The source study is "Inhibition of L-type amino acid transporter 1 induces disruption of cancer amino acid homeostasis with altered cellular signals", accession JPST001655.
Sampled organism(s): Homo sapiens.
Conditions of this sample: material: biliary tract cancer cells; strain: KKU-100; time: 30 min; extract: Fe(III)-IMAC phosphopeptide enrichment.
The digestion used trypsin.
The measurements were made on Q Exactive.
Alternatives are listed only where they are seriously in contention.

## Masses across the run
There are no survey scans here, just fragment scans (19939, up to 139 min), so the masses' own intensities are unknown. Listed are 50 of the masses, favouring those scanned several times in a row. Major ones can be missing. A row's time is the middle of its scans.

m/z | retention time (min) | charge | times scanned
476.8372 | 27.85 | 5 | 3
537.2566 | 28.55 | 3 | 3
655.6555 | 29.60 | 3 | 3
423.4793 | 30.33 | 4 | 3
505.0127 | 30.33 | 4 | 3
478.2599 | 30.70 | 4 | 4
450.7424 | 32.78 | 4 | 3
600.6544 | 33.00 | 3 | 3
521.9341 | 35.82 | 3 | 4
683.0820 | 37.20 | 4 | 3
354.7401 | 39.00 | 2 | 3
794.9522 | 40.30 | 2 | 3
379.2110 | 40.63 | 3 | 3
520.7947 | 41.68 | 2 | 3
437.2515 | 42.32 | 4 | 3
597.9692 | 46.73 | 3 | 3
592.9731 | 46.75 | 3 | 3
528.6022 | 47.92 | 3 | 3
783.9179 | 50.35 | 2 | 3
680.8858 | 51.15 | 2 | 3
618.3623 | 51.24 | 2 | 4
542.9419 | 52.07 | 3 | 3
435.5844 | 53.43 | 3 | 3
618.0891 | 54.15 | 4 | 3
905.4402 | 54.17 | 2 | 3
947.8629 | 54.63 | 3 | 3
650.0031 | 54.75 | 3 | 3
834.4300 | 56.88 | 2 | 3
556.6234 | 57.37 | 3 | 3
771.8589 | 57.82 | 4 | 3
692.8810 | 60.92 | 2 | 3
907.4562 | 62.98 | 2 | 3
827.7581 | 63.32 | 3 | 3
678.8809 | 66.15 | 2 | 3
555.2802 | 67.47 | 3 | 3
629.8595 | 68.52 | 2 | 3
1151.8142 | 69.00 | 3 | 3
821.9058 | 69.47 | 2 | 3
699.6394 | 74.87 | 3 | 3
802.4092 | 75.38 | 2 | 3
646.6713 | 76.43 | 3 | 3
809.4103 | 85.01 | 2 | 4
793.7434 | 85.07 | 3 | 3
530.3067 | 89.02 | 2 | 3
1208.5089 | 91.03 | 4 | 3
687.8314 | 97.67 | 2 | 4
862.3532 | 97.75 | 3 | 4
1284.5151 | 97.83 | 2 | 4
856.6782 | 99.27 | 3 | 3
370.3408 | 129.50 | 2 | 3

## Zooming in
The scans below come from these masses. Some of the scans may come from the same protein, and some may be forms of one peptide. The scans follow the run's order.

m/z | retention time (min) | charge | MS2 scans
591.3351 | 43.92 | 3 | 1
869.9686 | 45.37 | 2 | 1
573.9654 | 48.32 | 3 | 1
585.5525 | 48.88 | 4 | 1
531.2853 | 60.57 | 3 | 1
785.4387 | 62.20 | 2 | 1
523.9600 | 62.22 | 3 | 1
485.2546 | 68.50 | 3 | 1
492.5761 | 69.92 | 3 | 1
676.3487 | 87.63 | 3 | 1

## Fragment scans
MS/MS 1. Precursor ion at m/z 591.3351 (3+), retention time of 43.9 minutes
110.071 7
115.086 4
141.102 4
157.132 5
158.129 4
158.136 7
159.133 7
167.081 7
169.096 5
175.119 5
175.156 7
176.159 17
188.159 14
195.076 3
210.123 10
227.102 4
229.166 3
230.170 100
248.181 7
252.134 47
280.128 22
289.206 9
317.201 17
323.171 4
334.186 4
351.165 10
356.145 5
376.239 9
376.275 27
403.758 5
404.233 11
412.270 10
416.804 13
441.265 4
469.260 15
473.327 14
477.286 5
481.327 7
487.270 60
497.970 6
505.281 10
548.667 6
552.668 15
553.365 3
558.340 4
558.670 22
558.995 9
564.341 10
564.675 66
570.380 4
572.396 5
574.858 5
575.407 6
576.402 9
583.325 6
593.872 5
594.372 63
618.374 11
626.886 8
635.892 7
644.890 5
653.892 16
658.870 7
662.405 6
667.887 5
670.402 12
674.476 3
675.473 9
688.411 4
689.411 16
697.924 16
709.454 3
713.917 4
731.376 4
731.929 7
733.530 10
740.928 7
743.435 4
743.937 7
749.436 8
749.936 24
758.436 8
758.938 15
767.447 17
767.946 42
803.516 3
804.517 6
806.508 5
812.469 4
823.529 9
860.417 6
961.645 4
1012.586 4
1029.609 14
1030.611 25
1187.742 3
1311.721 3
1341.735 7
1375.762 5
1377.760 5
Fragment matches: 376.28 -> y1 +K(+229.16) | 733.53 -> y2 +K(+229.16) | 416.80 -> y3++ +V | 961.65 -> y4 +E | 481.33 -> y4++ | 1187.74 -> y6 +PE | 594.37 -> y6++ | 317.20 -> b1 +(+229.16)-S | 404.23 -> b2 +S | 635.89 -> y7-H3PO4++ | 487.27 -> b3-H3PO4 | 289.21 -> a1 | 376.24 -> a2 | 558.67 -> parent-H3PO4+++ | 356.15 -> internal PEE | 812.47 -> internal PEEVK(+229.16) | 230.17 -> whole tag
Rank 1: (+229.16)-SST(+79.97)PEEVK(+229.16)K(+229.16)
Match confidence: very likely, 90%
Competing matches: nothing close
Protein: Cofilin-1 (CFL1, P23528)

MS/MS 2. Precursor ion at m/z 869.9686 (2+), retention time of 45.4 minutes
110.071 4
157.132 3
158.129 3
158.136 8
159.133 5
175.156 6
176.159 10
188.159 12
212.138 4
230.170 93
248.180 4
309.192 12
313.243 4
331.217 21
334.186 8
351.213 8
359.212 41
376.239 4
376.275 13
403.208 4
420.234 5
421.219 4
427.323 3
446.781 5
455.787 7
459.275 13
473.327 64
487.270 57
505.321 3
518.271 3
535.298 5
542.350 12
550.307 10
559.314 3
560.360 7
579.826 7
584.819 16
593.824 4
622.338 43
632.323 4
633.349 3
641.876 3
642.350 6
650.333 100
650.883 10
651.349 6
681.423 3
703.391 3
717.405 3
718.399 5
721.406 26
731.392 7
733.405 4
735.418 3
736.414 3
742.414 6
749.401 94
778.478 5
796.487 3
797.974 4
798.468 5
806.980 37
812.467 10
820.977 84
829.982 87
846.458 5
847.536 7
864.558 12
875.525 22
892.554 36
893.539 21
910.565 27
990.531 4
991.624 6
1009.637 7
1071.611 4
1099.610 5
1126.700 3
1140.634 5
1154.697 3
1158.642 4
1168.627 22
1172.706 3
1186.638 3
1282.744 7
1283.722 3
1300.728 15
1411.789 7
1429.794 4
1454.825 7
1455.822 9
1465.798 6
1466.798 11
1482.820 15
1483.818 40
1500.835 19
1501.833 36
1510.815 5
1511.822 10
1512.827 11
Fragment matches: 376.28 -> y1 +K(+229.16) | 473.33 -> y2 +P | 990.53 -> y6 | 359.21 -> b1 +(+229.16)-E | 487.27 -> b2 +Q | 650.33 -> b3 +Y | 749.40 -> b4 +V | 846.46 -> b5 +P | 1099.61 -> b7 +PR | 550.31 -> b7++ | 542.35 -> y3-H3PO4 | 892.55 -> y6-H3PO4 | 446.78 -> y6-H3PO4++ | 991.62 -> y7-H3PO4 | 1282.74 -> y9-H3PO4 | 641.88 -> y9-H3PO4++ | 632.32 -> b3-H2O | 731.39 -> b4-H2O | 1168.63 -> b8-H3PO4 | 584.82 -> b8-H3PO4++ | 633.35 -> b9-H3PO4++ | 331.22 -> a1 | 459.28 -> a2 | 622.34 -> a3 | 721.41 -> a4 | 1071.61 -> a7 | 820.98 -> parent-H3PO4++ | 351.21 -> internal PPR | 230.17 -> whole tag
Rank 1: (+229.16)-EQYVPPRS(+79.97)PK(+229.16)
Match confidence: near certain, 99%
Competing matches: nothing close
Protein: La-related protein 4 (LARP4, Q71RC2)

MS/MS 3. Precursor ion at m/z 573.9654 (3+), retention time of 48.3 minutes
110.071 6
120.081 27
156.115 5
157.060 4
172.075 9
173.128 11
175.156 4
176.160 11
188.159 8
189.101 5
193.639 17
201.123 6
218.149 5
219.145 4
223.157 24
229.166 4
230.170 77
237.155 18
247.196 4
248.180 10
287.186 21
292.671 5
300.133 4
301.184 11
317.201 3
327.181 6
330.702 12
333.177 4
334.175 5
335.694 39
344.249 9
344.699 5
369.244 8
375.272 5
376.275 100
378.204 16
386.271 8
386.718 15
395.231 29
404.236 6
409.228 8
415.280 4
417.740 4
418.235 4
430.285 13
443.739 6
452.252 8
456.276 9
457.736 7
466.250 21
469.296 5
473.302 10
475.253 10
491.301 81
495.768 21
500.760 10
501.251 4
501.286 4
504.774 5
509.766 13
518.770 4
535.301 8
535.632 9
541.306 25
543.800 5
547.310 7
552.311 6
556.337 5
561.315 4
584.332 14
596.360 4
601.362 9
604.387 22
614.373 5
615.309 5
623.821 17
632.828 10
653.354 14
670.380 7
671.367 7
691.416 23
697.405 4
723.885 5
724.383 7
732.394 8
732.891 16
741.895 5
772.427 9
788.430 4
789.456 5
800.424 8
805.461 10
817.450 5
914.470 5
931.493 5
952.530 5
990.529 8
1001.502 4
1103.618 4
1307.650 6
Fragment matches: 376.28 -> y1 +K(+229.16) | 491.30 -> y2 +D | 604.39 -> y3 +I | 691.42 -> y4 +S | 805.46 -> y5 +N | 952.53 -> y6 +F | 386.27 -> b1 +(+229.16)-R | 193.64 -> b1++ | 473.30 -> b2 +S | 237.16 -> b2++ | 601.36 -> b3 +Q | 301.18 -> b3++ | 788.43 -> y5-NH3 | 456.28 -> b2-NH3 | 584.33 -> b3-NH3 | 292.67 -> b3-NH3++ | 670.38 -> b4-H3PO4 | 335.69 -> b4-H3PO4++ | 817.45 -> b5-H3PO4 | 409.23 -> b5-H3PO4++ | 931.49 -> b6-H3PO4 | 466.25 -> b6-H3PO4++ | 509.77 -> b7-H3PO4++ | 623.82 -> b9-H3PO4++ | 541.31 -> parent-H3PO4+++ | 173.13 -> internal SI-CO | 201.12 -> internal SI | 120.08 -> immonium F | 230.17 -> whole tag
Rank 1: (+229.16)-RSQS(+79.97)FNSIDK(+229.16)
Match confidence: near certain, 99%
Competing matches: nothing close
Protein: Neuron navigator 3 (NAV3, Q8IVL0)

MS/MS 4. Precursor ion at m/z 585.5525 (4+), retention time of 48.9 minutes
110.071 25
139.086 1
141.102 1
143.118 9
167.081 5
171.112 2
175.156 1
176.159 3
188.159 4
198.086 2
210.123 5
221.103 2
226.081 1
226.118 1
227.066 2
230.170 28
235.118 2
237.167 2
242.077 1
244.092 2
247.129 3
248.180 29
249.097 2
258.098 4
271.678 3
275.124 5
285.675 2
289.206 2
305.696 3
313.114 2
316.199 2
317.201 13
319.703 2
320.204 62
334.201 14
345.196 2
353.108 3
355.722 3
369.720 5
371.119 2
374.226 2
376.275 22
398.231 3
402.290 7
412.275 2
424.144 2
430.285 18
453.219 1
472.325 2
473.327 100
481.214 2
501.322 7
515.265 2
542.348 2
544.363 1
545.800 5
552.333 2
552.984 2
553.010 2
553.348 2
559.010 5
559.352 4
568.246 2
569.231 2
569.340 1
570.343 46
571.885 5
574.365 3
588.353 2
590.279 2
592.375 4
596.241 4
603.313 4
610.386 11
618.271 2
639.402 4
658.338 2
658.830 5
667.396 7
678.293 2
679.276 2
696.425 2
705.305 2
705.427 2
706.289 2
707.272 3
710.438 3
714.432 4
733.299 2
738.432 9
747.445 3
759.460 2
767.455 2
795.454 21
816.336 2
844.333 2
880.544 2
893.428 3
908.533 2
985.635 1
Fragment matches: 376.28 -> y1 +K(+229.16) | 473.33 -> y2 +P | 237.17 -> y2++ | 610.39 -> y3 +H | 305.70 -> y3++ | 747.45 -> y4 +H | 374.23 -> y4++ | 345.20 -> y7+++ +SAQ | 545.80 -> y8++ +G | 603.31 -> y9++ +D | 317.20 -> b1 +(+229.16)-S | 430.29 -> b2 +L | 501.32 -> b3 +A | 893.43 -> b7 | 592.38 -> y3-H2O | 658.34 -> y10-H2O++ | 658.83 -> y10-NH3++ | 412.28 -> b2-H2O | 570.34 -> b4-H3PO4 | 667.40 -> b5-H3PO4 | 738.43 -> b6-H3PO4 | 795.45 -> b7-H3PO4 | 908.53 -> b8-H3PO4 | 289.21 -> a1 | 402.29 -> a2 | 143.12 -> internal GL-CO | 171.11 -> internal GL | 226.12 -> internal PAG | 235.12 -> internal HP | 244.09 -> internal QD | 247.13 -> internal HH-CO | 275.12 -> internal HH | 110.07 -> immonium H | 230.17 -> whole tag
Rank 1: (+229.16)-SLAS(+79.97)PAGLQDGSAQHHPK(+229.16)
Match confidence: near certain, 99%
Competing matches: nothing close
Protein: BLOC-3 complex member HPS4 (HPS4, Q9NQG7)

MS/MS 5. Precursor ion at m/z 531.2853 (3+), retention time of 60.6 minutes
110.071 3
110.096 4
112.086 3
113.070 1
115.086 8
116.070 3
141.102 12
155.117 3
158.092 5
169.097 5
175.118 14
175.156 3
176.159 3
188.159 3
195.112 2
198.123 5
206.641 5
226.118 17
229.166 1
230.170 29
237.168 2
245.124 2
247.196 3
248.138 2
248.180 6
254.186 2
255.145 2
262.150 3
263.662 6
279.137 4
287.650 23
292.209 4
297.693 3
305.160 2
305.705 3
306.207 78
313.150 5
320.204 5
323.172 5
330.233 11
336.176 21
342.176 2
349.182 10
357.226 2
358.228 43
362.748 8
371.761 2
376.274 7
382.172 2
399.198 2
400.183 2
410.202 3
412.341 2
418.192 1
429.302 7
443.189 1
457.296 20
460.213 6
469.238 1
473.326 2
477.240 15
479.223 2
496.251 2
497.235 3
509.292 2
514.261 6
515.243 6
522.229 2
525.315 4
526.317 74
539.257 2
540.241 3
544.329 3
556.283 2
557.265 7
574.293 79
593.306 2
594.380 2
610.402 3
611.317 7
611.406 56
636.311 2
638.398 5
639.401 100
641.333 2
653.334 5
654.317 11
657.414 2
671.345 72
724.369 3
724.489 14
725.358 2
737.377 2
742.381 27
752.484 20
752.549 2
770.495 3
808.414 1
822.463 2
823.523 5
Fragment matches: 175.12 -> y1 +R | 262.15 -> y2 +S | 349.18 -> y3 +S | 477.24 -> y4 +Q | 574.29 -> y5 +P | 287.65 -> y5++ | 671.35 -> y6 +P | 336.18 -> y6++ | 742.38 -> y7 +A | 358.23 -> b1 +(+229.16)-Q | 457.30 -> b2 +V | 737.38 -> b4 +S(+79.97)L | 158.09 -> y1-NH3 | 245.12 -> y2-NH3 | 460.21 -> y4-NH3 | 556.28 -> y5-H2O | 557.27 -> y5-NH3 | 279.14 -> y5-NH3++ | 653.33 -> y6-H2O | 654.32 -> y6-NH3 | 724.37 -> y7-H2O | 725.36 -> y7-NH3 | 526.32 -> b3-H3PO4 | 639.40 -> b4-H3PO4 | 752.48 -> b5-H3PO4 | 823.52 -> b6-H3PO4 | 330.23 -> a1 | 429.30 -> a2 | 141.10 -> internal AP-CO | 169.10 -> internal AP | 195.11 -> internal PP | 198.12 -> internal PQ-CO | 226.12 -> internal PQ | 313.15 -> internal PQS | 323.17 -> internal PPQ | 400.18 -> internal PQSS | 410.20 -> internal PPQS | 497.24 -> internal PPQSS | 112.09 -> immonium R-NH3 | 230.17 -> whole tag
Rank 1: (+229.16)-QVS(+79.97)LIAPPQSSR
Match confidence: near certain, 99%
Competing matches: nothing close
Protein: Isoform 6 of Zinc finger protein 64 (ZFP64, Q9NTW7-4) (or a close relative)

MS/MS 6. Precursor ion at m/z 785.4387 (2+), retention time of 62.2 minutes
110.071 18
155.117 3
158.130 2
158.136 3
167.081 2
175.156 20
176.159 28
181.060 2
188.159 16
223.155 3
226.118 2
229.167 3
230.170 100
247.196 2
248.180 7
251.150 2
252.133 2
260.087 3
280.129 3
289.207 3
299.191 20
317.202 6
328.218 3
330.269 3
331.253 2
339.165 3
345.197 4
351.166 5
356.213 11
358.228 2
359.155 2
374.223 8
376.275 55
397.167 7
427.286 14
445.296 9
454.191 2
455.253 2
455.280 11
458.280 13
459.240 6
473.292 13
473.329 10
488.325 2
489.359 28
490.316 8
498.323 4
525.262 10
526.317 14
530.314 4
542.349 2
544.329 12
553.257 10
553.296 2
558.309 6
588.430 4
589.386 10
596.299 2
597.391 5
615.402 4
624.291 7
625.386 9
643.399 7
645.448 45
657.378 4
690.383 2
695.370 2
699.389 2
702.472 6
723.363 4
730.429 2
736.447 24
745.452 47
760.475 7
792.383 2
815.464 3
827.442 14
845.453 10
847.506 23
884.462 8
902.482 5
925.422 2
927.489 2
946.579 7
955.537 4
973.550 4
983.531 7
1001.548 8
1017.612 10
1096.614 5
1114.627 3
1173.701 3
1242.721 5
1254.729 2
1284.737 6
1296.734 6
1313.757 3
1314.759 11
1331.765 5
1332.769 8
Fragment matches: 376.28 -> y1 +K(+229.16) | 489.36 -> y2 +I | 588.43 -> y3 +V | 645.45 -> y4 +G | 760.48 -> y5 +D | 847.51 -> y6 +S | 946.58 -> y7 +V | 1017.61 -> y8 +A | 1173.70 -> y10 +GV | 397.17 -> b1 +(+229.16)-S(+79.97) | 454.19 -> b2 +G | 553.26 -> b3 +V | 624.29 -> b4 +A | 723.36 -> b5 +V | 925.42 -> b7 +SD | 356.21 -> b2-H3PO4 | 455.28 -> b3-H3PO4 | 526.32 -> b4-H3PO4 | 625.39 -> b5-H3PO4 | 792.38 -> b6-H2O | 827.44 -> b7-H3PO4 | 884.46 -> b8-H3PO4 | 983.53 -> b9-H3PO4 | 1096.61 -> b10-H3PO4 | 525.26 -> a3 | 596.30 -> a4 | 695.37 -> a5 | 736.45 -> parent-H3PO4++ | 260.09 -> internal SDG | 359.16 -> internal VSDG | 230.17 -> whole tag
Rank 1: (+229.16)-S(+79.97)GVAVSDGVIK(+229.16)
Match confidence: near certain, 99%
Competing matches: nothing close
Protein: Cofilin-1 (CFL1, P23528)

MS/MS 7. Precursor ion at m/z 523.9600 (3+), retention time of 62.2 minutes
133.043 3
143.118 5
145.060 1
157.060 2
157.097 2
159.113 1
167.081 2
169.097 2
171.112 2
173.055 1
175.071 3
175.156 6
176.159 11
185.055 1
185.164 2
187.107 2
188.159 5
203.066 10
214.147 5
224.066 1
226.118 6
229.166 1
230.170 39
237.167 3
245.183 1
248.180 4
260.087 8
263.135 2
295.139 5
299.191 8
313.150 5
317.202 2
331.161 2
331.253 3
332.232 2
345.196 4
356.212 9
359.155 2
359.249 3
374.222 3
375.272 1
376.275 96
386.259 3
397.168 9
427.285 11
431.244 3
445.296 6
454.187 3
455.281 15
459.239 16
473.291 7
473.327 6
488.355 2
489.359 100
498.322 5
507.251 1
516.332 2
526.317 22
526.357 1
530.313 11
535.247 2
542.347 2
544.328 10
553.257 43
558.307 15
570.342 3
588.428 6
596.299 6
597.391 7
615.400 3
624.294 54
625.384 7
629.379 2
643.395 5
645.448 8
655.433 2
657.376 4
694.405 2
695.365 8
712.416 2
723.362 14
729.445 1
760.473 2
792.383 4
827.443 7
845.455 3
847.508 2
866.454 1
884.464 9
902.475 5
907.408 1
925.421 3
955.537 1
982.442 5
Same neutral mass as scan 6, in a different charge state and at about the same time. Shared peaks include that scan's b5, b7, y1, y2, y3, y4, y5 and y6.
Fragment matches: 376.28 -> y1 +K(+229.16) | 489.36 -> y2 +I | 245.18 -> y2++ | 588.43 -> y3 +V | 645.45 -> y4 +G | 760.47 -> y5 +D | 847.51 -> y6 +S | 397.17 -> b1 +(+229.16)-S(+79.97) | 454.19 -> b2 +G | 553.26 -> b3 +V | 624.29 -> b4 +A | 723.36 -> b5 +V | 925.42 -> b7 +SD | 982.44 -> b8 +G | 359.25 -> y1-NH3 | 356.21 -> b2-H3PO4 | 455.28 -> b3-H3PO4 | 535.25 -> b3-H2O | 526.32 -> b4-H3PO4 | 625.38 -> b5-H3PO4 | 712.42 -> b6-H3PO4 | 792.38 -> b6-H2O | 827.44 -> b7-H3PO4 | 907.41 -> b7-H2O | 884.46 -> b8-H3PO4 | 596.30 -> a4 | 695.37 -> a5 | 143.12 -> internal VA-CO | 145.06 -> internal DG-CO | 157.10 -> internal GV | 159.11 -> internal VS-CO | 169.10 -> internal VS-H2O | 171.11 -> internal VA | 173.06 -> internal DG | 175.07 -> internal SD-CO | 185.06 -> internal SD-H2O | 187.11 -> internal VS | 203.07 -> internal SD | 260.09 -> internal SDG | 359.16 -> internal VSDG | 230.17 -> whole tag
Rank 1: (+229.16)-S(+79.97)GVAVSDGVIK(+229.16)
Match confidence: near certain, 99%
Competing matches: nothing close
Protein: Cofilin-1 (CFL1, P23528)

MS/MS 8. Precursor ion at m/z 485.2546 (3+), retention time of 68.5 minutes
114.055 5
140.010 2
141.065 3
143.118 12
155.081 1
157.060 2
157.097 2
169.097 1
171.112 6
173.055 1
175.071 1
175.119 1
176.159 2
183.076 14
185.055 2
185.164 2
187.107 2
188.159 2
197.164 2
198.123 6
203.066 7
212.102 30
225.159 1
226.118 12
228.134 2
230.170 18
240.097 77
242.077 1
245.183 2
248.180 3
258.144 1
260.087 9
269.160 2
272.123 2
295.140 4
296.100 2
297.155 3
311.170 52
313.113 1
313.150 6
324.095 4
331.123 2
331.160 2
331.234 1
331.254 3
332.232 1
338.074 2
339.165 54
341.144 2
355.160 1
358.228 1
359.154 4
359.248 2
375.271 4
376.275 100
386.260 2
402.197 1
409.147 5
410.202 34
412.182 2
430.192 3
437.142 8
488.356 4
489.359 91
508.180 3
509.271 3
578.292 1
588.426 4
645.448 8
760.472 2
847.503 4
Against scan 7, the neutral mass is about 116.12 Da lighter. Recurring here: that scan's y1, y2, y2++, y3, y4, y5 and y6. Shifted by that mass: scan 7's b2 to 338.07 (b3 here), b3 to 437.14 (b4 here), b4 to 508.18 (b5 here).
Fragment matches: 376.28 -> y1 +K(+229.16) | 489.36 -> y2 +I | 245.18 -> y2++ | 588.43 -> y3 +V | 645.45 -> y4 +G | 760.47 -> y5 +D | 847.50 -> y6 +S | 114.06 -> b1 +(+42.01)-A | 338.07 -> b3 +S(+79.97)G | 437.14 -> b4 +V | 508.18 -> b5 +A | 359.25 -> y1-NH3 | 183.08 -> b2-H3PO4 | 240.10 -> b3-H3PO4 | 339.17 -> b4-H3PO4 | 410.20 -> b5-H3PO4 | 509.27 -> b6-H3PO4 | 409.15 -> a4 | 143.12 -> internal VA-CO | 157.10 -> internal GV | 169.10 -> internal VS-H2O | 171.11 -> internal VA | 173.06 -> internal DG | 175.07 -> internal SD-CO | 185.06 -> internal SD-H2O | 187.11 -> internal VS | 203.07 -> internal SD | 228.13 -> internal GVA | 242.08 -> internal SDG-H2O | 258.14 -> internal AVS | 260.09 -> internal SDG | 272.12 -> internal DGV | 324.10 -> internal S(+79.97)GV | 359.15 -> internal VSDG | 230.17 -> whole tag
Rank 1: (+42.01)-AS(+79.97)GVAVSDGVIK(+229.16)
Match confidence: near certain, 99%
Competing matches: nothing close
Protein: Cofilin-1 (CFL1, P23528)

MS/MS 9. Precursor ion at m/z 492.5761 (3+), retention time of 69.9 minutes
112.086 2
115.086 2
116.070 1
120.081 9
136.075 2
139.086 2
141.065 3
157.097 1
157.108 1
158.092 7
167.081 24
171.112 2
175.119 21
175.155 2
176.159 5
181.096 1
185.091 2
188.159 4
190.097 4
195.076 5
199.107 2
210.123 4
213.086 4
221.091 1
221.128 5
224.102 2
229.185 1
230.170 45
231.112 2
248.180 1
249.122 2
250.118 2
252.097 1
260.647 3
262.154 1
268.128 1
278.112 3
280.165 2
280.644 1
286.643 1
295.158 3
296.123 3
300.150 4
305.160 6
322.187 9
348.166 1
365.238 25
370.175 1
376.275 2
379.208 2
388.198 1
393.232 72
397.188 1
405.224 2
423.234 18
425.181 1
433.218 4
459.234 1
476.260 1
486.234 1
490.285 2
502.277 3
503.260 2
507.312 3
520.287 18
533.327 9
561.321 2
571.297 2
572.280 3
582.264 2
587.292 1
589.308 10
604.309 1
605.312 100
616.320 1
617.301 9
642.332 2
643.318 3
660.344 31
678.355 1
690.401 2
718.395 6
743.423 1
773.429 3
Fragment matches: 175.12 -> y1 +R | 322.19 -> y2 +F | 423.23 -> y3 +T | 520.29 -> y4 +P | 260.65 -> y4++ | 393.23 -> b1 +(+229.16)-Y | 490.29 -> b2 +P | 605.31 -> b3 +D | 718.40 -> b4 +I | 157.11 -> y1-H2O | 158.09 -> y1-NH3 | 305.16 -> y2-NH3 | 405.22 -> y3-H2O | 502.28 -> y4-H2O | 503.26 -> y4-NH3 | 589.31 -> y5-H3PO4 | 295.16 -> y5-H3PO4++ | 660.34 -> y6-H3PO4 | 773.43 -> y7-H3PO4 | 365.24 -> a1 | 690.40 -> a4 | 171.11 -> internal PT-CO | 181.10 -> internal PT-H2O | 185.09 -> internal PD-CO | 199.11 -> internal PT | 213.09 -> internal PD | 221.13 -> internal TF-CO | 231.11 -> internal TF-H2O | 249.12 -> internal TF | 112.09 -> immonium R-NH3 | 120.08 -> immonium F | 136.08 -> immonium Y | 230.17 -> whole tag
Rank 1: (+229.16)-YPDIAS(+79.97)PTFR
Match confidence: near certain, 99%
Competing matches: nothing close
Protein: Neuron navigator 3 (NAV3, Q8IVL0)

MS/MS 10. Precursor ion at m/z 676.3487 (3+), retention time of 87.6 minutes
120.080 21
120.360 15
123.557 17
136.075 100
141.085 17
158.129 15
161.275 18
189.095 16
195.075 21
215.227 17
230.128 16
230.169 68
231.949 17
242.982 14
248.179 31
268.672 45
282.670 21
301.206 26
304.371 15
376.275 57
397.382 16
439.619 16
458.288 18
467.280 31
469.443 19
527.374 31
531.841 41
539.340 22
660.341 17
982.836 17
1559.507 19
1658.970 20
Fragment matches: no assignments
Rank 1: unassigned

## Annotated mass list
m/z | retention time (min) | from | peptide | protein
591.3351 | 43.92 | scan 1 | (+229.16)-SST(+79.97)PEEVK(+229.16)K(+229.16) | CFL1
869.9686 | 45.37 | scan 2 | (+229.16)-EQYVPPRS(+79.97)PK(+229.16) | LARP4
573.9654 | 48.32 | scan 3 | (+229.16)-RSQS(+79.97)FNSIDK(+229.16) | NAV3
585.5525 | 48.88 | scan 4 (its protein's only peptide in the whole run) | (+229.16)-SLAS(+79.97)PAGLQDGSAQHHPK(+229.16) | HPS4 (rests on one peptide)
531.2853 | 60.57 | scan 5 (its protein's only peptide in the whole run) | (+229.16)-QVS(+79.97)LIAPPQSSR | ZFP64 (or a close relative) (rests on one peptide)
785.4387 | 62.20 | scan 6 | (+229.16)-S(+79.97)GVAVSDGVIK(+229.16) | CFL1
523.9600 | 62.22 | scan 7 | (+229.16)-S(+79.97)GVAVSDGVIK(+229.16) | CFL1
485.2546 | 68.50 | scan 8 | (+42.01)-AS(+79.97)GVAVSDGVIK(+229.16) | CFL1
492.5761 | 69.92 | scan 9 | (+229.16)-YPDIAS(+79.97)PTFR | NAV3
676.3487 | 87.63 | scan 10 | unlabelled | -

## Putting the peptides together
- Scans 1, 6, 7 and 8: 3 peptides of Cofilin-1 (CFL1, P23528). These scans cover residues 2-13 and 23-31 of its 166 residues.
- Scans 3 and 9: 2 peptides of Neuron navigator 3 (NAV3, Q8IVL0). These scans cover residues 272-281 and 1240-1249 of its 2385 residues.